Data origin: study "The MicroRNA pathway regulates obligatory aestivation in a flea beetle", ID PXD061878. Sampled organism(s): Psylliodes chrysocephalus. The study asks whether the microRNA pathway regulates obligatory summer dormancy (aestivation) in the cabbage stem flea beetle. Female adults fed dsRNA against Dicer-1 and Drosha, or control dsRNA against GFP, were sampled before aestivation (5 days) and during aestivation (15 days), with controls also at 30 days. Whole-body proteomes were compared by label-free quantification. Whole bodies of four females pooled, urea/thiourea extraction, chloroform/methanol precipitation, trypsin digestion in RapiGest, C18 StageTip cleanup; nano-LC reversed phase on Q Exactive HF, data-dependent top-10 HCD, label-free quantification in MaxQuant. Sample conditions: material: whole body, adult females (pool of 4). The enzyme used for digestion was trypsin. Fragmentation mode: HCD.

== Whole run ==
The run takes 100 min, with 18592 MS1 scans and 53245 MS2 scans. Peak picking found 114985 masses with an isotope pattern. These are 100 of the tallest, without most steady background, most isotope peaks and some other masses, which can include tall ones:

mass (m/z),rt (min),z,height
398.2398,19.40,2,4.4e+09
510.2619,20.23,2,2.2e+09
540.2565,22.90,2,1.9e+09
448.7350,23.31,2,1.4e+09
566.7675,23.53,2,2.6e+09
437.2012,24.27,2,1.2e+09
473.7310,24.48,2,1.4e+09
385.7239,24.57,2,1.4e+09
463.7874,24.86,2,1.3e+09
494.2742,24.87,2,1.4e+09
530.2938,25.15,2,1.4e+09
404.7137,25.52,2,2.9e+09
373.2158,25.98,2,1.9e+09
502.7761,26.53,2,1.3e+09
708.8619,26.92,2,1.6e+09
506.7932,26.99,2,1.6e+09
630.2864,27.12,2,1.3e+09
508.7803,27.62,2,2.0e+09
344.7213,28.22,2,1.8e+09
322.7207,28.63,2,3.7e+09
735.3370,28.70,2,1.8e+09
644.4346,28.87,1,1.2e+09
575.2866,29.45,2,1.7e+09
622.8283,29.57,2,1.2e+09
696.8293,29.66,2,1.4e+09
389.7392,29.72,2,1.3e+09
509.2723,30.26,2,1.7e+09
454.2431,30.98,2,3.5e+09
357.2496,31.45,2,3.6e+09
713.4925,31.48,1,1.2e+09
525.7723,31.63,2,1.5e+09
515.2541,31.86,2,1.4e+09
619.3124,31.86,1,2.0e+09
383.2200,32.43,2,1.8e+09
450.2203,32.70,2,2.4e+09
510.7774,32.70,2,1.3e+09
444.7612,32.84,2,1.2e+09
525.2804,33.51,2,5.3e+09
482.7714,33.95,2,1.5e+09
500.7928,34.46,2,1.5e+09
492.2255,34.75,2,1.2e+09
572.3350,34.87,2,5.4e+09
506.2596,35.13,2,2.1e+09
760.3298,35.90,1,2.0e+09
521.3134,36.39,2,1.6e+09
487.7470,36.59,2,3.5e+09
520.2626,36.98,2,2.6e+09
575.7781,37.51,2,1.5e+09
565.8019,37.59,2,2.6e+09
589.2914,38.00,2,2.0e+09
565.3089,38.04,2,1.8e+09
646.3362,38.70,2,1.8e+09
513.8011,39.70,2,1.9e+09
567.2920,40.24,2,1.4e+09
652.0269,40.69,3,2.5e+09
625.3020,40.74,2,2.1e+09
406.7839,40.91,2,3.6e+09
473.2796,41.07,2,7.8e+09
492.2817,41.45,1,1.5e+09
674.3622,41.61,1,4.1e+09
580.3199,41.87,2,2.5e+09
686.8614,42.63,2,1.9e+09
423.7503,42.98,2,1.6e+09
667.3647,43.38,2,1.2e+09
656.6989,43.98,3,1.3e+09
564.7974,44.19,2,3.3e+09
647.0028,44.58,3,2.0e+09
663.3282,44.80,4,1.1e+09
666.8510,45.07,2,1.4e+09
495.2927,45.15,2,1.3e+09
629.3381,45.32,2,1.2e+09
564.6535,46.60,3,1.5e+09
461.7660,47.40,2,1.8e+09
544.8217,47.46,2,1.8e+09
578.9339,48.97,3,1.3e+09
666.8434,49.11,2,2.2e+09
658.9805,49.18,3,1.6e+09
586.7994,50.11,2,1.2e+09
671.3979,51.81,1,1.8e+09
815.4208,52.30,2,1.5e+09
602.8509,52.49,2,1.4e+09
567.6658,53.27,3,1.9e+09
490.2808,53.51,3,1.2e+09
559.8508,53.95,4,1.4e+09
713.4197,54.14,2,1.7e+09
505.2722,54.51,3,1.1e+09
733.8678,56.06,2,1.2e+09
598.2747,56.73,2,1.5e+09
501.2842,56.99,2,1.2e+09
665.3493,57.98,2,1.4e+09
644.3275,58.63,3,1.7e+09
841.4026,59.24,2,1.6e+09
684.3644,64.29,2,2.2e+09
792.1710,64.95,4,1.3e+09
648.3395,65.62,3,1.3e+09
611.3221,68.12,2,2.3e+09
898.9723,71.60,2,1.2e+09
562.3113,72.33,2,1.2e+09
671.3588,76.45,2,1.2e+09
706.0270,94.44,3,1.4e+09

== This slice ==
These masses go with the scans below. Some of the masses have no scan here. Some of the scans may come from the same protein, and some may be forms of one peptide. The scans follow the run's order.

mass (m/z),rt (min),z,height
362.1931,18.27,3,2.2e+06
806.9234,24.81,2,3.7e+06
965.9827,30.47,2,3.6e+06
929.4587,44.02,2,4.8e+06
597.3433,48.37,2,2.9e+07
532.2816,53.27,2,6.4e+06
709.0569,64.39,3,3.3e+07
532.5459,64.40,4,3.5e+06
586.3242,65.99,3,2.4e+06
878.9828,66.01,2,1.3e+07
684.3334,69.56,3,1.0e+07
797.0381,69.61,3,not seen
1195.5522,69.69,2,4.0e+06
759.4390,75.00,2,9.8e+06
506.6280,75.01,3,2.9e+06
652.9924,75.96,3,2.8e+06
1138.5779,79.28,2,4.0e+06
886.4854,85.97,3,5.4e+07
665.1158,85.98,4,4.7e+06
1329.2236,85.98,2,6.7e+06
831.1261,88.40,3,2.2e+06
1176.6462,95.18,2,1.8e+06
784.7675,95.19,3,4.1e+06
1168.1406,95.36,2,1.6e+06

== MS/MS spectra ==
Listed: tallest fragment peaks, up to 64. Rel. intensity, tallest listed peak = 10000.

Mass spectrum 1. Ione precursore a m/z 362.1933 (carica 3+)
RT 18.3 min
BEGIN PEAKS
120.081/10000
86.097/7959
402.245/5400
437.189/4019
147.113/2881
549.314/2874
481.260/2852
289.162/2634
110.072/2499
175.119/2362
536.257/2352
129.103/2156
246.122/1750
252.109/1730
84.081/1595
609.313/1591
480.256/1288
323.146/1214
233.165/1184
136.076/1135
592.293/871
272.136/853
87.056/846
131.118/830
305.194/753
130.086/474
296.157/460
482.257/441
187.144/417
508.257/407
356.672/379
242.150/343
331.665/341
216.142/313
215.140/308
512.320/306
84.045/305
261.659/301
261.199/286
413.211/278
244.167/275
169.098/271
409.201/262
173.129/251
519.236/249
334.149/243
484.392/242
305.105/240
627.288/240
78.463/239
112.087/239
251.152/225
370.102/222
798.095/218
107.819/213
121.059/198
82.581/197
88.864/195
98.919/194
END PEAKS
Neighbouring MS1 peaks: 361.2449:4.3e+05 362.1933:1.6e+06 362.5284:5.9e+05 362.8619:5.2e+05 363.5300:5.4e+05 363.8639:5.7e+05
Labelled peaks: {"y1 +R": 175.119, "y2 +N": 289.162, "y3 +I": 402.245, "y4 +F": 549.314, "b2 +HN": 252.109, "b3 +A": 323.146, "b4 +N": 437.189, "b5 +V": 536.257, "y2-NH3": 272.136, "b5-NH3": 519.236, "immonium L/I": 86.097, "immonium N": 87.056, "immonium H": 110.072, "immonium R-NH3": 112.087, "immonium F": 120.081}
Candidates:
1. HNANVFINR	secure
Source protein: T-complex protein 1 subunit beta (PSYICH_LOCUS1455, A0A9P0G3Q7)

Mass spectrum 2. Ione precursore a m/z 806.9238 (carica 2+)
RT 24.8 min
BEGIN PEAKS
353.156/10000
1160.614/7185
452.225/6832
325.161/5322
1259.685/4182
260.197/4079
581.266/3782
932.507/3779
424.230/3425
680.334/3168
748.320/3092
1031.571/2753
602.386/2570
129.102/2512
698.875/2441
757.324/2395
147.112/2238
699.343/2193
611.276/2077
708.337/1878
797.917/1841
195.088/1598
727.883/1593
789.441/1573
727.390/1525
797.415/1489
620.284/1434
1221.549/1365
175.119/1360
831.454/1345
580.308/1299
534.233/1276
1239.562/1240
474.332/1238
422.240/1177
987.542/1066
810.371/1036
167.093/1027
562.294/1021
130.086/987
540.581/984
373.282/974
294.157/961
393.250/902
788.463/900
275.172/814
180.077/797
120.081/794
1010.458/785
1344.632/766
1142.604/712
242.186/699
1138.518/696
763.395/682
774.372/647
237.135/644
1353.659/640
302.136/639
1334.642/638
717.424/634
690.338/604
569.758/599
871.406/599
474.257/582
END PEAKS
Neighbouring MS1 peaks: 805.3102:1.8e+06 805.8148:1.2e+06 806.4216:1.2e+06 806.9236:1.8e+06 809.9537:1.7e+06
Labelled peaks: {"y1 +K": 147.112, "y2 +L": 260.197, "y3 +I": 373.282, "y4 +T": 474.332, "y6 +GA": 602.386, "y7 +D": 717.424, "y8 +N": 831.454, "y9 +T": 932.507, "y10 +V": 1031.571, "y11 +E": 1160.614, "y12 +V": 1259.685, "y13^2 +H": 698.875, "y14^2 +G": 727.390, "b4": 353.156, "b5 +V": 452.225, "b6 +E": 581.266, "b7 +V": 680.334, "b10 +TND": 1010.458, "b11^2 +G": 534.233, "b12 +A": 1138.518, "b12^2": 569.758, "b13 +T": 1239.562, "b13^2": 620.284, "y1-H2O": 129.102, "y1-NH3": 130.086, "y2-H2O": 242.186, "y11-H2O": 1142.604, "b13-H2O": 1221.549, "b13-H2O^2": 611.276, "b14-H2O": 1334.642, "a4": 325.161, "a5": 424.230, "p-H2O^2": 797.415, "p-NH3^2": 797.917, "internal GH-CO": 167.093, "internal GH": 195.088, "internal HV": 237.135, "internal GHV": 294.157}
Candidates:
1. SAGHVEVTNDGATILK with an M+1 precursor	secure
Source protein: T-complex protein 1 subunit beta (PSYICH_LOCUS1455, A0A9P0G3Q7)

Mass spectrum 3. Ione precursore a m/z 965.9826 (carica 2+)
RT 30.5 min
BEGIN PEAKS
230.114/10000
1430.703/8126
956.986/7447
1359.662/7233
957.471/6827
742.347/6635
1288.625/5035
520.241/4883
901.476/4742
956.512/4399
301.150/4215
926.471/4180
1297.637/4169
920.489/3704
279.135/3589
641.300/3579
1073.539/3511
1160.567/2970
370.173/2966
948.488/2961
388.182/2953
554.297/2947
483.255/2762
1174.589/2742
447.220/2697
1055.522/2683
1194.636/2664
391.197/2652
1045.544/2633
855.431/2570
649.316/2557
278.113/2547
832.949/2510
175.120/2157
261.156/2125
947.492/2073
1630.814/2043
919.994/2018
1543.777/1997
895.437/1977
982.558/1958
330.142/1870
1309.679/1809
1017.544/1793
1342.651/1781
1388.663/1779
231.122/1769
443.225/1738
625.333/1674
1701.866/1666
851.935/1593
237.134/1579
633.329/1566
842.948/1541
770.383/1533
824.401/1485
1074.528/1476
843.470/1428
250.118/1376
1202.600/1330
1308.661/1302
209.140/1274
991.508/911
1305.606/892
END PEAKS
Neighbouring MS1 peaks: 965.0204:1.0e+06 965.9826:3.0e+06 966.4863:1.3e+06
Labelled peaks: {"y2 +NK": 261.156, "y4 +GE": 447.220, "y6 +GH": 641.300, "y7 +T": 742.347, "y8 +I": 855.431, "y9 +A": 926.471, "y10 +F": 1073.539, "y11 +T": 1174.589, "y12 +N": 1288.625, "y13 +A": 1359.662, "y14 +A": 1430.703, "y15 +L": 1543.777, "y16 +S": 1630.814, "y17 +A": 1701.866, "b2 +TQ": 230.114, "b3 +A": 301.150, "b4 +S": 388.182, "y10-H2O": 1055.522, "y13-NH3": 1342.651, "b4-H2O": 370.173, "b5-H2O": 483.255, "b6-H2O": 554.297, "b7-H2O": 625.333, "p-H2O^2": 956.986, "p-NH3^2": 957.471}
Candidates:
1. TQASLAANTFAITGHGENK	secure
Source protein: Transcription factor BTF3 (PSYICH_LOCUS15410, A0A9P0GMB0)

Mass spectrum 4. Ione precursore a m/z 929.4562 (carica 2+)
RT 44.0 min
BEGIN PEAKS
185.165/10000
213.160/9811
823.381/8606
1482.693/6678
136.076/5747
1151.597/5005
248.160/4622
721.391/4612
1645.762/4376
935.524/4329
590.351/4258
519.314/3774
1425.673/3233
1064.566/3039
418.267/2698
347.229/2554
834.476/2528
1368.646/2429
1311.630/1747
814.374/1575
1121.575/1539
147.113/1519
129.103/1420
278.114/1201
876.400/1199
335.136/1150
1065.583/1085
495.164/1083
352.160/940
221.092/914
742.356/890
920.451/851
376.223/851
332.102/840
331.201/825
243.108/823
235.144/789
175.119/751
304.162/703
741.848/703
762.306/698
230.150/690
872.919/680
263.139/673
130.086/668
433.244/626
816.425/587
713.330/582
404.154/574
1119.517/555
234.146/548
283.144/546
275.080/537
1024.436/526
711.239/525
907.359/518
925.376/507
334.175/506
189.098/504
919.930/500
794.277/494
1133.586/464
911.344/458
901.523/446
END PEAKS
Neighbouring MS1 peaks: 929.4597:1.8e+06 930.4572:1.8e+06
Labelled peaks: {"y1 +K": 147.113, "y2 +T": 248.160, "y3 +V": 347.229, "y4 +A": 418.267, "y5 +T": 519.314, "y6 +A": 590.351, "y7 +M": 721.391, "y8 +L": 834.476, "y9 +T": 935.524, "y10 +E": 1064.566, "y11 +S": 1151.597, "y12 +C(cam)": 1311.630, "y13 +G": 1368.646, "y14 +G": 1425.673, "y15 +G": 1482.693, "y15^2": 741.848, "y16 +Y": 1645.762, "y16^2": 823.381, "y17^2 +V": 872.919, "b2 +IV": 213.160, "b3 +Y": 376.223, "b4 +G": 433.244, "b10": 1024.436, "y1-H2O": 129.103, "y1-NH3": 130.086, "y2-H2O": 230.150, "y11-H2O": 1133.586, "y16-H2O^2": 814.374, "b11-H2O": 1119.517, "a2": 185.165, "p-H2O^2": 920.451, "internal YG": 221.092, "internal VY-CO": 235.144, "internal VY": 263.139, "internal GGC(cam)": 275.080, "internal YGG": 278.114, "internal GGGC(cam)": 332.102, "internal YGGG": 335.136, "immonium Y": 136.076, "y15^2 M+1": 742.356}
Candidates:
1. IVYGGGC(cam)SETLMATAVTK	secure
Source protein: T-complex protein 1 subunit beta (PSYICH_LOCUS1455, A0A9P0G3Q7)

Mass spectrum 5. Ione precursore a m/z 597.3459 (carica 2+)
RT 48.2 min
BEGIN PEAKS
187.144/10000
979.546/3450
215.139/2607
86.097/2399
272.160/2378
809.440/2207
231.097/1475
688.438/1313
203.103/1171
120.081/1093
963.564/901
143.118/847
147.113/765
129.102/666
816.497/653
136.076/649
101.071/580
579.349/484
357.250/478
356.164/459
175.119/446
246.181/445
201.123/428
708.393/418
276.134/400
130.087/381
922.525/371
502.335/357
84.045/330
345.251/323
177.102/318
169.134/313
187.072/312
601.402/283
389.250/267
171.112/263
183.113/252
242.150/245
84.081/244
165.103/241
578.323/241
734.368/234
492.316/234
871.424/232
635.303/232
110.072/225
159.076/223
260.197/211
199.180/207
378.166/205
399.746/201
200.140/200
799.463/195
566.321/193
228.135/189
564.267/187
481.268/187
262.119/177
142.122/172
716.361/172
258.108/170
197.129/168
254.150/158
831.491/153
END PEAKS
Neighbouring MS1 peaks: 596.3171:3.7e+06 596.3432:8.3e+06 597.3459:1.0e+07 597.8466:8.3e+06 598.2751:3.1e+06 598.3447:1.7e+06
Labelled peaks: {"y1 +K": 147.113, "y2 +V": 246.181, "y3 +V": 345.251, "y4 +F": 492.316, "y5 +S": 579.349, "y6 +E": 708.393, "y7 +T": 809.440, "y8 +I": 922.525, "y9 +G": 979.546, "b2 +TL": 215.139, "b3 +G": 272.160, "y1-H2O": 129.102, "y1-NH3": 130.087, "y9-H2O^2": 481.268, "b2-H2O": 197.129, "b3-H2O": 254.150, "a2": 187.144, "internal LG-CO": 143.118, "internal LG": 171.112, "internal TE-CO": 203.103, "internal TE": 231.097, "immonium E-H2O": 84.045, "immonium K-NH3": 84.081, "immonium L/I": 86.097, "immonium F": 120.081}
Candidates:
1. TLGITESFVVK	probable
Source protein: T-complex protein 1 subunit beta (PSYICH_LOCUS1455, A0A9P0G3Q7)

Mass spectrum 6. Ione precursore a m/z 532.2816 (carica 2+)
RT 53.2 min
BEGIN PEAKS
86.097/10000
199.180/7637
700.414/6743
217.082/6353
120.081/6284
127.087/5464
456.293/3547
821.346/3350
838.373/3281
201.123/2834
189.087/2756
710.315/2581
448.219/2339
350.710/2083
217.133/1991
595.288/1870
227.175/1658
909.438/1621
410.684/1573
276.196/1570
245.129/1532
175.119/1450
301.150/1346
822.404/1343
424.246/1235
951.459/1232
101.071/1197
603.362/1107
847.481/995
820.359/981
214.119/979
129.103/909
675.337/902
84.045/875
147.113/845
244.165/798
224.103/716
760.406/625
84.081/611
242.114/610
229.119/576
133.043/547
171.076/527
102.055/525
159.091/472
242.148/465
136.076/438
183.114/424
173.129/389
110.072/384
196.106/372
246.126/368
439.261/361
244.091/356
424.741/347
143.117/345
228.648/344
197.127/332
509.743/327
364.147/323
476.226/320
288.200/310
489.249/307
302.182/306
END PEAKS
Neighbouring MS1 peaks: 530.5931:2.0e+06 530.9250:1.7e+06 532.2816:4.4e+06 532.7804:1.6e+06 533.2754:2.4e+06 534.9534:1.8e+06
Labelled peaks: {"y1 +R": 175.119, "y2 +I": 288.200, "y4 +PA": 456.293, "y4^2": 228.648, "y5 +F": 603.362, "y5^2": 302.182, "y6 +P": 700.414, "y6^2": 350.710, "y7 +F": 847.481, "y7^2": 424.246, "b2 +SE": 217.082, "b3 +F": 364.147, "y4-NH3": 439.261, "a2": 189.087, "internal FP-CO": 217.133, "internal FP": 245.129, "internal FPFP": 489.249, "immonium E-H2O": 84.045, "immonium L/I": 86.097, "immonium E": 102.055, "immonium F": 120.081}
Candidates:
1. SEFPFPAIR	secure
Source protein: Cytochrome c oxidase subunit 4 (PSYICH_LOCUS12651, A0A9P0D1C5)

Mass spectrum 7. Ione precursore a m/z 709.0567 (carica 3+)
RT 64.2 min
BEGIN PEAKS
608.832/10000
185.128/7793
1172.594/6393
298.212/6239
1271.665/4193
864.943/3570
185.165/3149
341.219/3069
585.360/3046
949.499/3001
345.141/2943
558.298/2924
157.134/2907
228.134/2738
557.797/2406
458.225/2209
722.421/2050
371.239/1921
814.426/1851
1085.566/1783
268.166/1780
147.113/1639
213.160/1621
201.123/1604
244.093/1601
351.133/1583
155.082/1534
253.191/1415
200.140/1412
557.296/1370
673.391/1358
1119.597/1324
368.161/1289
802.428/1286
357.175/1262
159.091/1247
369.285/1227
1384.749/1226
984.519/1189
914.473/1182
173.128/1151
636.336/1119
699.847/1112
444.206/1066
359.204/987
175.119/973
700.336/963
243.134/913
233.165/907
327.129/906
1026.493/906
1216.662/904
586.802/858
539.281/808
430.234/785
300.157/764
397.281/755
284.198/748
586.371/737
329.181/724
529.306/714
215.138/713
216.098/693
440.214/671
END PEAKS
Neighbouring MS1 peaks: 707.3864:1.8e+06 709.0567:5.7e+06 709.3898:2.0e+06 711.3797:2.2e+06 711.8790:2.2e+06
Labelled peaks: {"y1 +K": 147.113, "y5": 585.360, "y6 +H": 722.421, "y8 +FD": 984.519, "y9 +T": 1085.566, "y10 +S": 1172.594, "y10^2": 586.802, "y11 +V": 1271.665, "y11^2": 636.336, "y12 +I": 1384.749, "y15^2 +GGE": 814.426, "y16^2 +T": 864.943, "y17^2 +V": 914.473, "b2 +LA": 185.128, "b3 +L": 298.212, "b4 +V": 397.281, "a2": 157.134, "a4": 369.285, "internal TGG": 216.098, "internal GGE": 244.093, "internal ALV": 284.198, "internal GEI": 300.157, "internal TGGE": 345.141, "internal GGEI": 357.175}
Candidates:
1. LALVTGGEIVSTFDHPELVK	secure
Source protein: T-complex protein 1 subunit beta (PSYICH_LOCUS1455, A0A9P0G3Q7)

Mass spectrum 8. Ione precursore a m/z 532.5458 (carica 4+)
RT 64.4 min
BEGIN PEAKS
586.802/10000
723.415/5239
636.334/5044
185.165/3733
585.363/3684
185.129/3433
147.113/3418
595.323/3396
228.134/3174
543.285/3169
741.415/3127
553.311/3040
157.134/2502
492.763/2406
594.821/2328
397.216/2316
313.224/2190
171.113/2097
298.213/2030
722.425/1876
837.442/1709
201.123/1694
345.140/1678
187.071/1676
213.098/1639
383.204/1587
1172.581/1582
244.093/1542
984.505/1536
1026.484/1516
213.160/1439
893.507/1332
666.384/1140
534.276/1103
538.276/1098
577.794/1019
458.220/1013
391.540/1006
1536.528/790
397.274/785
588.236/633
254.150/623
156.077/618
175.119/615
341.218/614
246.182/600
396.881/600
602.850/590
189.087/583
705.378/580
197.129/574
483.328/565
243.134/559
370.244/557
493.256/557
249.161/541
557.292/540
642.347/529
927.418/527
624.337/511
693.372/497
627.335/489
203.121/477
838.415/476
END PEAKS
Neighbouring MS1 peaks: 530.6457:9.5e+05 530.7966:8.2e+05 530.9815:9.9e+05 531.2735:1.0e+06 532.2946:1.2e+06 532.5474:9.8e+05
Labelled peaks: {"y1 +K": 147.113, "y2 +V": 246.182, "y5 +PEL": 585.363, "y6 +H": 722.425, "y7 +D": 837.442, "y8 +F": 984.505, "y8^2": 492.763, "y9^2 +T": 543.285, "y10 +S": 1172.581, "y10^2": 586.802, "y10^3": 391.540, "y11^2 +V": 636.334, "b2 +LA": 185.129, "b3 +L": 298.213, "b4 +V": 397.274, "b8": 741.415, "y9-H2O^2": 534.276, "y10-H2O^2": 577.794, "y11-H2O^2": 627.335, "b8-H2O": 723.415, "a2": 157.134, "internal LV-CO": 185.165, "internal GE": 187.071, "internal ST": 189.087, "internal VT": 201.123, "internal LV": 213.160, "internal EI": 243.134, "internal GGE": 244.093, "internal TGGE": 345.140}
Candidates:
1. LALVTGGEIVSTFDHPELVK with an M+2 precursor	secure
Source protein: T-complex protein 1 subunit beta (PSYICH_LOCUS1455, A0A9P0G3Q7)

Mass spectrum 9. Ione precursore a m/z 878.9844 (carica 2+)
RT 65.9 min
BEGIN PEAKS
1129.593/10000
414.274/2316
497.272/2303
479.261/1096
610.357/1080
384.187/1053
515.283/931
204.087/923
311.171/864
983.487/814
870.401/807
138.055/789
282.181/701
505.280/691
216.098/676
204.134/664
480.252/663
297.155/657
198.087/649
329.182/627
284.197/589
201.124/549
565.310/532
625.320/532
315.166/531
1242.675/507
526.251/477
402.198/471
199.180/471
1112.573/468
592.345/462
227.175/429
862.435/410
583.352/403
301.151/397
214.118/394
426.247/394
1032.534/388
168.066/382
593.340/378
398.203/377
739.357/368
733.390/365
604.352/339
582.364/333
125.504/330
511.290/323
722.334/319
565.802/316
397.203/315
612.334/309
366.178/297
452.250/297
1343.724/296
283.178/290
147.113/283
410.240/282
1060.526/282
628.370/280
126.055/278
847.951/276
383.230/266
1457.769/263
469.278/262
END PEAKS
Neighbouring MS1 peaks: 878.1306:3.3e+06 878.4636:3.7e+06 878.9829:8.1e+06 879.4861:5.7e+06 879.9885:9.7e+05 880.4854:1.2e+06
Labelled peaks: {"y1 +K": 147.113, "y4 +NMI": 505.280, "y5 +V": 604.352, "y6 +E": 733.390, "y7 +E": 862.435, "y9 +GI": 1032.534, "y10 +P": 1129.593, "y11 +I": 1242.675, "y12 +T": 1343.724, "y13 +N": 1457.769, "b2 +LS": 201.124, "b5 +VNT": 515.283, "b6 +I": 628.370, "y8-H2O^2": 479.261, "y10-NH3": 1112.573, "b3-H2O": 282.181, "b4-NH3": 397.203, "b5-H2O": 497.272, "b6-H2O": 610.357, "internal NT-H2O": 198.087, "internal VN": 214.118, "internal NT": 216.098, "internal VNT-H2O": 297.155, "internal SVN": 301.151, "internal NTI-H2O": 311.171, "internal VNT": 315.166, "internal NTI": 329.182, "internal SVNT": 402.198, "internal PGIEE": 526.251, "internal PGIEEV": 625.320}
Candidates:
1. LSVNTIPGIEEVNMIK	probable
Source protein: Transcription factor BTF3 (PSYICH_LOCUS15410, A0A9P0GMB0)

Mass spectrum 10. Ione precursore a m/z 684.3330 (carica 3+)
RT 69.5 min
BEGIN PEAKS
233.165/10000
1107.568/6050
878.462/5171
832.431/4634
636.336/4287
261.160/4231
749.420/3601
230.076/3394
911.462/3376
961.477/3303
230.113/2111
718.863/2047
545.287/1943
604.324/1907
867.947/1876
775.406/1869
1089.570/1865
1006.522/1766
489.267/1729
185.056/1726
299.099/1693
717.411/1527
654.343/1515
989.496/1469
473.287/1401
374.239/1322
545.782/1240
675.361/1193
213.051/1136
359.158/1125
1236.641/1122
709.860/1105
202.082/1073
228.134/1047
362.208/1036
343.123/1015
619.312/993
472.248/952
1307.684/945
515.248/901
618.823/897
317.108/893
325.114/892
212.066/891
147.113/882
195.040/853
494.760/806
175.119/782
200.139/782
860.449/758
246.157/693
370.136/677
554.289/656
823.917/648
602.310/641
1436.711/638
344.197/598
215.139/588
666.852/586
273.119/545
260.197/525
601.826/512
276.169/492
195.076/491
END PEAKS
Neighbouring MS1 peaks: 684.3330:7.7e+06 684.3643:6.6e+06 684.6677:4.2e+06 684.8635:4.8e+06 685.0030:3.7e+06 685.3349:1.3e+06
Labelled peaks: {"y1 +R": 175.119, "y2 +A": 246.157, "y4 +NI": 473.287, "y5 +M": 604.324, "y6 +L": 717.411, "y7 +D": 832.431, "y8 +E": 961.477, "y9 +K": 1089.570, "y9^2": 545.287, "y10 +F": 1236.641, "y10^2": 618.823, "y11 +A": 1307.684, "y11^2": 654.343, "y12 +E": 1436.711, "y12^2": 718.863, "y13^2 +L": 775.406, "y15^2 +AN": 867.947, "y16^2 +S": 911.462, "b2 +DN": 230.076, "b3 +S": 317.108, "y12-H2O^2": 709.860, "y14-NH3^2": 823.917, "b2-H2O": 212.066, "b2-NH3": 213.051, "b3-H2O": 299.099, "b4-H2O": 370.136, "a2": 202.082, "internal NL-CO": 200.139, "internal NL": 228.134, "internal NSA": 273.119, "internal FK": 276.169}
Candidates:
1. DNSANLEAFKEDLMNIAR	secure
Source protein: T-complex protein 1 subunit beta (PSYICH_LOCUS1455, A0A9P0G3Q7)
Likely also present: FLTQEIFDNLK, charge 2, m/z 684.36; its peaks: y1 147.113, y2 260.197, b2 261.160, b3 362.208, y3 374.239, y4 489.267, b5 619.312, y5 636.336, y6 749.420, y7 878.462, y8 1006.522, y9 1107.568

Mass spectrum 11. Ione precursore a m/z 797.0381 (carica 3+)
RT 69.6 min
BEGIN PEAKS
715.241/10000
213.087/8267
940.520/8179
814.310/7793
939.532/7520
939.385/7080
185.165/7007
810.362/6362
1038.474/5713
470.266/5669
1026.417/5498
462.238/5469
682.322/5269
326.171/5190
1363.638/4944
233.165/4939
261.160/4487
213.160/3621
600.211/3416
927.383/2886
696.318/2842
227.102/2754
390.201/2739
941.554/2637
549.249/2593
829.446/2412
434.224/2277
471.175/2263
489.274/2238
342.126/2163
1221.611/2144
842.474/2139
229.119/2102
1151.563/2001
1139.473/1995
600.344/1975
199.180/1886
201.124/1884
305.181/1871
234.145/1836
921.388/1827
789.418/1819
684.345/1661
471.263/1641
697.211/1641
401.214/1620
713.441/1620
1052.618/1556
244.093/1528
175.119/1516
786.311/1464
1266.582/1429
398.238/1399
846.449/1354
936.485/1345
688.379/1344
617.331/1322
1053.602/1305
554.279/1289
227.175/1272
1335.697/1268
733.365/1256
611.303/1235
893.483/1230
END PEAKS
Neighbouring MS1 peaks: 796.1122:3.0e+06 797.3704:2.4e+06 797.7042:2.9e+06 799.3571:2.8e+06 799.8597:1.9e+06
Labelled peaks: {"y2 +SK": 234.145, "y3 +A": 305.181, "y4 +E": 434.224, "y5 +D": 549.249, "y6 +F": 696.318, "y7 +N": 810.362, "y9 +VE": 1038.474, "y10 +L": 1151.563, "y11 +D": 1266.582, "y12 +P": 1363.638, "y12^2": 682.322, "b2 +IV": 213.160, "b5 +PED": 554.279, "b8 +EED": 927.383, "y8-H2O": 921.388, "a2": 185.165, "internal VPE": 326.171, "internal PED": 342.126, "internal PEDE": 471.175, "internal PEDEE": 600.211, "internal PEDEED": 715.241}
Candidates:
1. IVPEDEEDVPDLVENFDEASK	secure
Source protein: Transcription factor BTF3 (PSYICH_LOCUS15410, A0A9P0GMB0)
Likely also present: FLEVIKPFC(cam)SILPEIAKPER, charge 3, m/z 796.11; its peaks: y1 175.119, b2 261.160, b3 390.201, y3 401.214, b4 489.274, y5 600.344, y7 842.474

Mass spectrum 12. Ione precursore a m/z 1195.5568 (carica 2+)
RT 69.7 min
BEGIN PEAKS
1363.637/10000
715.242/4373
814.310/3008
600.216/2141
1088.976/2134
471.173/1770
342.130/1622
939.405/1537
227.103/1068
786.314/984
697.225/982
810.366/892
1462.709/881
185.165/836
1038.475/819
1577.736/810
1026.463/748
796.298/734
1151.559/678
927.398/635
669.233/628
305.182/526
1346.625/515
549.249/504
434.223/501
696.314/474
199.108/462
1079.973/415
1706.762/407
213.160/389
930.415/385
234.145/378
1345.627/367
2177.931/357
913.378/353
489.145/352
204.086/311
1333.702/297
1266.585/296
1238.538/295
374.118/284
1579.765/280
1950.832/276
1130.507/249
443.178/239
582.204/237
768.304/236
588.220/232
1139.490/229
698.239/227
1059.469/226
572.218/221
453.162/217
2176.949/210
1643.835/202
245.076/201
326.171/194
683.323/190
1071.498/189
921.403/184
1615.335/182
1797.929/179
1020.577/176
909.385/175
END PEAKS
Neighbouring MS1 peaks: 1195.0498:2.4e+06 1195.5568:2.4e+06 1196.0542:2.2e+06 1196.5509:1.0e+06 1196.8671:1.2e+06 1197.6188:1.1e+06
Labelled peaks: {"y2 +SK": 234.145, "y3 +A": 305.182, "y4 +E": 434.223, "y5 +D": 549.249, "y6 +F": 696.314, "y7 +N": 810.366, "y8 +E": 939.405, "y9 +V": 1038.475, "y10 +L": 1151.559, "y11 +D": 1266.585, "y12 +P": 1363.637, "y13 +V": 1462.709, "y14 +D": 1577.736, "y15 +E": 1706.762, "y17 +DE": 1950.832, "y19 +PE": 2176.949, "y19^2": 1088.976, "b2 +IV": 213.160, "b6": 683.323, "b8 +ED": 927.398, "b9 +V": 1026.463, "b11 +PD": 1238.538, "y8-H2O": 921.403, "y12-H2O": 1345.627, "y12-NH3": 1346.625, "y19-H2O^2": 1079.973, "b8-H2O": 909.385, "a2": 185.165, "internal PE-CO": 199.108, "internal PE": 227.103, "internal ED": 245.076, "internal VPE": 326.171, "internal PED": 342.130, "internal EDE": 374.118, "internal PEDE": 471.173, "internal DEED": 489.145, "internal PEDEE": 600.216, "internal PEDEED": 715.242}
Candidates:
1. IVPEDEEDVPDLVENFDEASK with an M+1 precursor	secure
Source protein: Transcription factor BTF3 (PSYICH_LOCUS15410, A0A9P0GMB0)

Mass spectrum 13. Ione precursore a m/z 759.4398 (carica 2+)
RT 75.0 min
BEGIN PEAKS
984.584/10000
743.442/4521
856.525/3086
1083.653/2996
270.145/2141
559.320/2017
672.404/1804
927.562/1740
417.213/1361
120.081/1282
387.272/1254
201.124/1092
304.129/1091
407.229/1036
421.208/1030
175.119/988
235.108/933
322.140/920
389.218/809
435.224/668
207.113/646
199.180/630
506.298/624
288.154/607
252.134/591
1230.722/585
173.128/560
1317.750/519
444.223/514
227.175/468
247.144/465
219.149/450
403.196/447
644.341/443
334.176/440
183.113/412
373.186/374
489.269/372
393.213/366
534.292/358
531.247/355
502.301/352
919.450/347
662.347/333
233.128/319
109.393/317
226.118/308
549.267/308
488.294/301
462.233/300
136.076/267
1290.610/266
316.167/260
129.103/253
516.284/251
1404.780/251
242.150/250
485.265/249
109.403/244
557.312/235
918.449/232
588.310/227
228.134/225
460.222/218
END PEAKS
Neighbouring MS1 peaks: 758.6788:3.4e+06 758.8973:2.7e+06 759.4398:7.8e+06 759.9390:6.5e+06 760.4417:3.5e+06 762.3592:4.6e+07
Labelled peaks: {"y1 +R": 175.119, "y3 +LV": 387.272, "y4 +D": 502.301, "y5 +G": 559.320, "y6 +I": 672.404, "y7 +A": 743.442, "y8 +I": 856.525, "y9 +A": 927.562, "y10 +G": 984.584, "y11 +V": 1083.653, "y12 +F": 1230.722, "y13 +S": 1317.750, "y14 +S": 1404.780, "b2 +LS": 201.124, "b3 +S": 288.154, "b4 +F": 435.224, "b5 +V": 534.292, "b7 +GA": 662.347, "b2-H2O": 183.113, "b3-H2O": 270.145, "b4-H2O": 417.213, "b5-H2O": 516.284, "b7-H2O": 644.341, "a2": 173.128, "a4": 407.229, "a5": 506.298, "internal SF-CO": 207.113, "internal FV-CO": 219.149, "internal VGA": 228.134, "internal SF": 235.108, "internal GAI": 242.150, "internal FV": 247.144, "internal SSF-H2O": 304.129, "internal SFV-H2O": 316.167, "internal SSF": 322.140, "internal SFV": 334.176, "internal SSFV": 421.208, "immonium F": 120.081}
Candidates:
1. LSSFVGAIAIGDLVR	secure
Source protein: T-complex protein 1 subunit beta (PSYICH_LOCUS1455, A0A9P0G3Q7)

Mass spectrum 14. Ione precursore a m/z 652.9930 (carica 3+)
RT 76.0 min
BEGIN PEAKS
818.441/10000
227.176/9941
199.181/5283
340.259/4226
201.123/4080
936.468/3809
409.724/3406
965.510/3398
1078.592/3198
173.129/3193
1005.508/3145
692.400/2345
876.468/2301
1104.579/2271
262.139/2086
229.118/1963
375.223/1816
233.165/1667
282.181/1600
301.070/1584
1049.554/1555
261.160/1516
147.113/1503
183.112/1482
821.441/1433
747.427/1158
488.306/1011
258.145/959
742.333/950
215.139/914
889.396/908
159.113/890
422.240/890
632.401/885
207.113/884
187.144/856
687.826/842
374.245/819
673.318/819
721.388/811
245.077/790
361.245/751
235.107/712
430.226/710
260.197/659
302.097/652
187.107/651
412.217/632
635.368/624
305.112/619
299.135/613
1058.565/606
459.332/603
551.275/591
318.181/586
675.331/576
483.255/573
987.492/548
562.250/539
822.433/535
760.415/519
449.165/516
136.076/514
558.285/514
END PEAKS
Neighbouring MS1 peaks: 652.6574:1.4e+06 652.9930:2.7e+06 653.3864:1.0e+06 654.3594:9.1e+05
Labelled peaks: {"y1 +K": 147.113, "y2 +D": 262.139, "y3 +L": 375.223, "y4 +L": 488.306, "y5 +F": 635.368, "y6 +G": 692.400, "y7 +E": 821.441, "y8 +D": 936.468, "y9 +L": 1049.554, "b5": 430.226, "b6 +Q": 558.285, "b7 +D": 673.318, "b4-H2O": 299.135, "b5-H2O": 412.217, "b8-H2O": 742.333, "b9-H2O": 889.396}
Candidates:
1. TGGTLQDSFLDEGFLLDK with an M+1 precursor	secure
Source protein: T-complex protein 1 subunit beta (PSYICH_LOCUS1455, A0A9P0G3Q7)

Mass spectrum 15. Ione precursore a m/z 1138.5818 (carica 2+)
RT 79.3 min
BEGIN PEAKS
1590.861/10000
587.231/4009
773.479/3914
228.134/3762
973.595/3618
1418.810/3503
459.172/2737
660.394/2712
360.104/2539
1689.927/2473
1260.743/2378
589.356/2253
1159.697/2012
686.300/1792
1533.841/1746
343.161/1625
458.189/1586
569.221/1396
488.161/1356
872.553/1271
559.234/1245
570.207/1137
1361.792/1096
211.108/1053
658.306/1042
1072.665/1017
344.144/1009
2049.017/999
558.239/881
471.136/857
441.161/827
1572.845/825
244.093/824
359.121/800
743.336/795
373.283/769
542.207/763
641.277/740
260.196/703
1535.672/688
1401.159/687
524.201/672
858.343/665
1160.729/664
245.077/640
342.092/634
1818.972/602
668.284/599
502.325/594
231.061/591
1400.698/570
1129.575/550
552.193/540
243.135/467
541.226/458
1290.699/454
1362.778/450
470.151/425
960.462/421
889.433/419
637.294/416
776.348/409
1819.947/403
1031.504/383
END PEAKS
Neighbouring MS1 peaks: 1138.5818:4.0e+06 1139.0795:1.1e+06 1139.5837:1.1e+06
Labelled peaks: {"y2 +LK": 260.196, "y3 +L": 373.283, "y4 +E": 502.325, "y5 +S": 589.356, "y6 +A": 660.394, "y7 +L": 773.479, "y8 +V": 872.553, "y9 +T": 973.595, "y10 +V": 1072.665, "y11 +S": 1159.697, "y12 +T": 1260.743, "y13 +T": 1361.792, "y14 +G": 1418.810, "y15 +D": 1533.841, "y16 +G": 1590.861, "y17 +V": 1689.927, "y18 +E": 1818.972, "y20 +DD": 2049.017, "b2 +VQ": 228.134, "b3 +D": 343.161, "b4 +D": 458.189, "b5 +E": 587.231, "b6 +V": 686.300, "b8 +GD": 858.343, "y16-H2O": 1572.845, "b2-NH3": 211.108, "b4-NH3": 441.161, "b5-H2O": 569.221, "b5-NH3": 570.207, "b6-H2O": 668.284, "a5": 559.234, "a6": 658.306, "p-H2O^2": 1129.575, "internal DD": 231.061, "internal EL": 243.135, "internal QD": 244.093, "internal DE": 245.077, "internal DDE-H2O": 342.092, "internal DEV": 344.144, "internal QDD": 359.121, "internal DDE": 360.104, "internal DDEV": 459.172, "internal QDDE": 488.161}
Candidates:
1. VQDDEVGDGTTSVTVLASELLK	secure
Source protein: T-complex protein 1 subunit beta (PSYICH_LOCUS1455, A0A9P0G3Q7)

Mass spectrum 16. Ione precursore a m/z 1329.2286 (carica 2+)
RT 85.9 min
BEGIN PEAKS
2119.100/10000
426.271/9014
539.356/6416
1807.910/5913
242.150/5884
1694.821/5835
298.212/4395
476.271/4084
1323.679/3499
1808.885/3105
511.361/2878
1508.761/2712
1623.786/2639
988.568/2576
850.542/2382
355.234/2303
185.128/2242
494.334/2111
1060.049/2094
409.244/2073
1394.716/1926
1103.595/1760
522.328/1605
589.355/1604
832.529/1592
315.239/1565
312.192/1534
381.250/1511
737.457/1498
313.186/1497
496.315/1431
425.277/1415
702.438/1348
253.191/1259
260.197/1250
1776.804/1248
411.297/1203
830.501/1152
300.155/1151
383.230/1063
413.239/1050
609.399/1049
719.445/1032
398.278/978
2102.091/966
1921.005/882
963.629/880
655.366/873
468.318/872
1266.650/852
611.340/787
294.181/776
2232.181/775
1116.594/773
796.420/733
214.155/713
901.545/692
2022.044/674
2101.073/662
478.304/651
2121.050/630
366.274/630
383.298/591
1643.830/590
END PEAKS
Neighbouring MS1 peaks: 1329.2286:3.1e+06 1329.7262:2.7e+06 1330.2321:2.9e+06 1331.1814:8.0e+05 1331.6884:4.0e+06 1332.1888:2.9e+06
Labelled peaks: {"y2 +LK": 260.197, "y4 +SE": 476.271, "y5 +I": 589.355, "y6 +L": 702.438, "y7 +Q": 830.501, "y9 +SA": 988.568, "y10 +D": 1103.595, "y11 +Y": 1266.650, "y12 +G": 1323.679, "y13 +A": 1394.716, "y14 +N": 1508.761, "y15 +D": 1623.786, "y16 +A": 1694.821, "y17 +I": 1807.910, "y18 +I": 1921.005, "y19 +T": 2022.044, "y20 +P": 2119.100, "y20^2": 1060.049, "y21 +L": 2232.181, "y21^2": 1116.594, "b2 +AL": 185.128, "b3 +L": 298.212, "b4 +Q": 426.271, "b5 +L": 539.356, "b7 +PT": 737.457, "b8 +I": 850.542, "b9 +I": 963.629, "y20-H2O": 2101.073, "b4-NH3": 409.244, "b5-NH3": 522.328, "b7-H2O": 719.445, "b8-H2O": 832.529, "a4": 398.278, "a5": 511.361, "internal LQ-CO": 214.155, "internal LQ": 242.150, "internal LPT-H2O": 294.181, "internal IAD": 300.155, "internal LPT": 312.192, "internal AQL": 313.186, "internal LLQ": 355.234, "internal IIAD": 413.239, "internal LPTI": 425.277, "internal LLQL": 468.318, "internal PTIIA": 496.315, "internal PTIIAD": 611.340, "y20-H2O M+1": 2102.091}
Candidates:
1. ALLQLPTIIADNAGYDSAQLISELK	secure
Source protein: T-complex protein 1 subunit beta (PSYICH_LOCUS1455, A0A9P0G3Q7)

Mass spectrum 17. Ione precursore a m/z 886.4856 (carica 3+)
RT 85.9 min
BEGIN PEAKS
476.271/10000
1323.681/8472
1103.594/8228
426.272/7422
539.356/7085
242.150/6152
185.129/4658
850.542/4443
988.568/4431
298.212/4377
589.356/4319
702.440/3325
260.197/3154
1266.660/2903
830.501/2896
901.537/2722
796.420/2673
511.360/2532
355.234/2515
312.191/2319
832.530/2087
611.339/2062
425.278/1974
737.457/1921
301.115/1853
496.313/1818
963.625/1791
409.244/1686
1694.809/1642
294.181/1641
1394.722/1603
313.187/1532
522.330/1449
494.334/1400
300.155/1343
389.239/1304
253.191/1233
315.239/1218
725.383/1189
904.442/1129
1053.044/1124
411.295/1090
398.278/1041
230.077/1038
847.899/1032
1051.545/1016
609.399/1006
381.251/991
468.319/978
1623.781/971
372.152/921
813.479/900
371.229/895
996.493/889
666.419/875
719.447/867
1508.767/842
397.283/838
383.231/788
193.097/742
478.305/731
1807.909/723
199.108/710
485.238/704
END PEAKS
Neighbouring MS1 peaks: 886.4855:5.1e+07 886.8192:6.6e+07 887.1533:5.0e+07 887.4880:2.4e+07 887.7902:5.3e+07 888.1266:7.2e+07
The same neutral mass as scan 16, at another charge and at about the same time. The peaks in common include that scan's y9, y10, y11, y12, y13, y14, y15 and y17.
Labelled peaks: {"y2 +LK": 260.197, "y3 +E": 389.239, "y4 +S": 476.271, "y5 +I": 589.356, "y6 +L": 702.440, "y7 +Q": 830.501, "y8 +A": 901.537, "y9 +S": 988.568, "y10 +D": 1103.594, "y11 +Y": 1266.660, "y12 +G": 1323.681, "y13 +A": 1394.722, "y14 +N": 1508.767, "y15 +D": 1623.781, "y17 +IA": 1807.909, "b2 +AL": 185.129, "b3 +L": 298.212, "b4 +Q": 426.272, "b5 +L": 539.356, "b7 +PT": 737.457, "b8 +I": 850.542, "b9 +I": 963.625, "y3-H2O": 371.229, "y7-NH3": 813.479, "y20-NH3^2": 1051.545, "b4-NH3": 409.244, "b5-NH3": 522.330, "b7-H2O": 719.447, "b8-H2O": 832.530, "a4": 398.278, "a5": 511.360, "internal PT": 199.108, "internal DN": 230.077, "internal LQ": 242.150, "internal LPT-H2O": 294.181, "internal IAD": 300.155, "internal ADN": 301.115, "internal LPT": 312.191, "internal AQL": 313.187, "internal LLQ": 355.234, "internal ADNA": 372.152, "internal LPTI": 425.278, "internal LLQL": 468.319, "internal PTIIA": 496.313, "internal PTIIAD": 611.339}
Candidates:
1. ALLQLPTIIADNAGYDSAQLISELK	secure
Source protein: T-complex protein 1 subunit beta (PSYICH_LOCUS1455, A0A9P0G3Q7)

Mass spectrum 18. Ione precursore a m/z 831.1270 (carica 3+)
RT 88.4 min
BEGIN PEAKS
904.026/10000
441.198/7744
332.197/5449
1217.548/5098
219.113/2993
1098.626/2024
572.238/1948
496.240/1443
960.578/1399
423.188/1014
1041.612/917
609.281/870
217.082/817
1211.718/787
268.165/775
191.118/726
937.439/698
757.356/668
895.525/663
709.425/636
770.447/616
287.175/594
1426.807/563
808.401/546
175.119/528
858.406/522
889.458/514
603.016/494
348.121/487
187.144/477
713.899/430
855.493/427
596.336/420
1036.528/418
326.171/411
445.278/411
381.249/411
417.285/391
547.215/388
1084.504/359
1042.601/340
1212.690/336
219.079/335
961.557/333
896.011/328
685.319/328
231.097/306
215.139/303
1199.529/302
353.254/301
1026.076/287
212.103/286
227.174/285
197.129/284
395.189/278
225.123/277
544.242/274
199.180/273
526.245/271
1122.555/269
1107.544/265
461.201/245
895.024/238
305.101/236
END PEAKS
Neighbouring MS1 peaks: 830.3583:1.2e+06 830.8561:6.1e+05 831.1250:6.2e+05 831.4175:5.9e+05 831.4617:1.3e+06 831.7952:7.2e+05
Labelled peaks: {"y1 +R": 175.119, "y9": 1041.612, "y10 +G": 1098.626, "y11 +L": 1211.718, "y13 +SQ": 1426.807, "y13^2": 713.899, "y14^2 +L": 770.447, "y16^2 +GI": 855.493, "y17^2 +P": 904.026, "y18^2 +L": 960.578, "y19^2 +M": 1026.076, "b2 +(pyro)-QI": 225.123, "b3 +T": 326.171, "b4 +D": 441.198, "b5 +M": 572.238, "b6 +L": 685.319, "y17-H2O^2": 895.024, "y17-NH3^2": 895.525, "b4-H2O": 423.188, "a2": 197.129, "a5": 544.242, "internal IT-CO": 187.144, "internal IL-CO": 199.180, "internal IT": 215.139, "internal TD": 217.082, "internal IL": 227.174, "internal LPG": 268.165, "internal TDM": 348.121, "internal LPGI": 381.249, "internal PGILSQ": 596.336}
Candidates:
1. (pyro)-QITDMLPGILSQLGPEGITQLKR	secure
Source protein: Transcription factor BTF3 (PSYICH_LOCUS15410, A0A9P0GMB0)

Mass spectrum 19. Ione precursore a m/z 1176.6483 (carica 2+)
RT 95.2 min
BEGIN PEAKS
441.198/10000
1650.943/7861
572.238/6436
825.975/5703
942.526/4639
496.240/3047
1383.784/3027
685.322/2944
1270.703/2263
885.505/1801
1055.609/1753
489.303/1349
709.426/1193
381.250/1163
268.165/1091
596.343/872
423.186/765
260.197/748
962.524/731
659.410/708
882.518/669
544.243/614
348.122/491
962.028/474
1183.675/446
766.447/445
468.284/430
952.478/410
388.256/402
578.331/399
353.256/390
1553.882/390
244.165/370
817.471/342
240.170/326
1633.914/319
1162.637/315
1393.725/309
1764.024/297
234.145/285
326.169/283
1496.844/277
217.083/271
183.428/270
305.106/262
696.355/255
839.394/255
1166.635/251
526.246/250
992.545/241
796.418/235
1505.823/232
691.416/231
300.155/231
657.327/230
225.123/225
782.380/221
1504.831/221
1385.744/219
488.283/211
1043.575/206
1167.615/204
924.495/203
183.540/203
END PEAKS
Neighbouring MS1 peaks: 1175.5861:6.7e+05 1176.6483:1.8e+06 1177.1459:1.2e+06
Labelled peaks: {"y2 +LK": 260.197, "y3 +Q": 388.256, "y4 +T": 489.303, "y6 +GI": 659.410, "y8 +PE": 885.505, "y9 +G": 942.526, "y10 +L": 1055.609, "y11 +Q": 1183.675, "y12 +S": 1270.703, "y13 +L": 1383.784, "y15 +GI": 1553.882, "y16 +P": 1650.943, "y16^2": 825.975, "y17 +L": 1764.024, "y17^2": 882.518, "y11-NH3": 1166.635, "y16-NH3": 1633.914, "b2-NH3": 225.123, "b3-NH3": 326.169, "b4-NH3": 441.198, "b5-NH3": 572.238, "b6-NH3": 685.322, "b7-NH3": 782.380, "b8-NH3": 839.394, "b9-NH3": 952.478, "internal TD": 217.083, "internal LPG": 268.165, "internal EGI": 300.155, "internal TDM": 348.122, "internal LPGI": 381.250, "internal PGILS": 468.284, "internal PGILSQ": 596.343}
Candidates:
1. QITDMLPGILSQLGPEGITQLK	secure
Source protein: Transcription factor BTF3 (PSYICH_LOCUS15410, A0A9P0GMB0)

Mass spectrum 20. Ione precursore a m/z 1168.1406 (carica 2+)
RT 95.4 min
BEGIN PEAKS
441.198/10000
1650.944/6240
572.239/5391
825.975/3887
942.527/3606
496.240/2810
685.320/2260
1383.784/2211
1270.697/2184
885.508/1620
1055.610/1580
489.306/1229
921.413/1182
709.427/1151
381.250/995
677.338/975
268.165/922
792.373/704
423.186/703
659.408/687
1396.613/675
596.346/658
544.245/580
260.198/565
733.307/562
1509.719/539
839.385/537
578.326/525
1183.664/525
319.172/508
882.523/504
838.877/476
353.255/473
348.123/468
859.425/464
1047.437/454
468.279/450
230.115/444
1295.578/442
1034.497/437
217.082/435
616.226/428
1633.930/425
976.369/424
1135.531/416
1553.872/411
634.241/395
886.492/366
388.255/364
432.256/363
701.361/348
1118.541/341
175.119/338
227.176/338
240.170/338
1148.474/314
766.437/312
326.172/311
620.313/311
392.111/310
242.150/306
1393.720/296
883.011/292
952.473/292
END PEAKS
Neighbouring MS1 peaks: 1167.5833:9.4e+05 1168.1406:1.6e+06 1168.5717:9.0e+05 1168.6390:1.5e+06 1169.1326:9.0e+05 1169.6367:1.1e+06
Compared with scan 19, the neutral mass is about 17.02 Da lighter. Shared peaks include scan 19's y10, y11, y12, y13, y15, y16, y16^2 and y17^2.
Labelled peaks: {"y2 +LK": 260.198, "y3 +Q": 388.255, "y4 +T": 489.306, "y6 +GI": 659.408, "y8 +PE": 885.508, "y9 +G": 942.527, "y10 +L": 1055.610, "y11 +Q": 1183.664, "y12 +S": 1270.697, "y13 +L": 1383.784, "y15 +GI": 1553.872, "y16 +P": 1650.944, "y16^2": 825.975, "y17^2 +L": 882.523, "b3 +(pyro)-QIT": 326.172, "b4 +D": 441.198, "b5 +M": 572.239, "b6 +L": 685.320, "b8 +PG": 839.385, "b9 +I": 952.473, "b13": 1393.720, "y16-NH3": 1633.930, "b4-H2O": 423.186, "a5": 544.245, "internal TD": 217.082, "internal IL": 227.176, "internal TQ": 230.115, "internal QL": 242.150, "internal LPG": 268.165, "internal TDM": 348.123, "internal LPGI": 381.250, "internal PGILS": 468.279}
Candidates:
1. (pyro)-QITDMLPGILSQLGPEGITQLK	probable
Source protein: Transcription factor BTF3 (PSYICH_LOCUS15410, A0A9P0GMB0)

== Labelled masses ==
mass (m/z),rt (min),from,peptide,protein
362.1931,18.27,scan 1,HNANVFINR,T-complex protein 1 subunit beta (A0A9P0G3Q7)
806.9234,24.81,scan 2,SAGHVEVTNDGATILK with an M+1 precursor,T-complex protein 1 subunit beta (A0A9P0G3Q7)
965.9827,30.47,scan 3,TQASLAANTFAITGHGENK,Transcription factor BTF3 (A0A9P0GMB0)
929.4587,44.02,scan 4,IVYGGGC(cam)SETLMATAVTK,T-complex protein 1 subunit beta (A0A9P0G3Q7)
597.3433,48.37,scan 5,TLGITESFVVK,T-complex protein 1 subunit beta (A0A9P0G3Q7)
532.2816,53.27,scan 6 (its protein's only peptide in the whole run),SEFPFPAIR,Cytochrome c oxidase subunit 4 (A0A9P0D1C5) (rests on one peptide)
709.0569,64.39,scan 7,LALVTGGEIVSTFDHPELVK,T-complex protein 1 subunit beta (A0A9P0G3Q7)
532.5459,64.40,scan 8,LALVTGGEIVSTFDHPELVK with an M+2 precursor,T-complex protein 1 subunit beta (A0A9P0G3Q7)
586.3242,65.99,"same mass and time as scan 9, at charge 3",LSVNTIPGIEEVNMIK,Transcription factor BTF3 (A0A9P0GMB0)
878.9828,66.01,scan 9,LSVNTIPGIEEVNMIK,Transcription factor BTF3 (A0A9P0GMB0)
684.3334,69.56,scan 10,DNSANLEAFKEDLMNIAR,T-complex protein 1 subunit beta (A0A9P0G3Q7)
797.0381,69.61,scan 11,IVPEDEEDVPDLVENFDEASK,Transcription factor BTF3 (A0A9P0GMB0)
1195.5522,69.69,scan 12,IVPEDEEDVPDLVENFDEASK with an M+1 precursor,Transcription factor BTF3 (A0A9P0GMB0)
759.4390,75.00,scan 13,LSSFVGAIAIGDLVR,T-complex protein 1 subunit beta (A0A9P0G3Q7)
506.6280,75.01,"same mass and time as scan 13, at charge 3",LSSFVGAIAIGDLVR,T-complex protein 1 subunit beta (A0A9P0G3Q7)
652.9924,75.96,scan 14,TGGTLQDSFLDEGFLLDK with an M+1 precursor,T-complex protein 1 subunit beta (A0A9P0G3Q7)
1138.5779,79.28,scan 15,VQDDEVGDGTTSVTVLASELLK,T-complex protein 1 subunit beta (A0A9P0G3Q7)
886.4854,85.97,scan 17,ALLQLPTIIADNAGYDSAQLISELK,T-complex protein 1 subunit beta (A0A9P0G3Q7)
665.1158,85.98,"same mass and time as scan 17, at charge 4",ALLQLPTIIADNAGYDSAQLISELK,T-complex protein 1 subunit beta (A0A9P0G3Q7)
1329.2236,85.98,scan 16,ALLQLPTIIADNAGYDSAQLISELK,T-complex protein 1 subunit beta (A0A9P0G3Q7)
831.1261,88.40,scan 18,(pyro)-QITDMLPGILSQLGPEGITQLKR,Transcription factor BTF3 (A0A9P0GMB0)
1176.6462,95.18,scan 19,QITDMLPGILSQLGPEGITQLK,Transcription factor BTF3 (A0A9P0GMB0)
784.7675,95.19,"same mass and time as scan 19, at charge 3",QITDMLPGILSQLGPEGITQLK,Transcription factor BTF3 (A0A9P0GMB0)
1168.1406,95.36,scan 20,(pyro)-QITDMLPGILSQLGPEGITQLK,Transcription factor BTF3 (A0A9P0GMB0)

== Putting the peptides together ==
- Scans 1, 2, 4, 5, 7, 8, 10, 13, 14, 15, 16 and 17: 10 peptides of T-complex protein 1 subunit beta (PSYICH_LOCUS1455, A0A9P0G3Q7). These scans cover residues 24-38, 56-71, 89-110, 146-163, 204-221, 284-292, 322-341, 405-422, 441-465 and 489-499 of its 534 residues.
- Scans 3, 9, 11, 12, 18, 19 and 20: 5 peptides of Transcription factor BTF3 (PSYICH_LOCUS15410, A0A9P0GMB0). These scans cover residues 46-61, 74-115 and 129-149 of its 163 residues.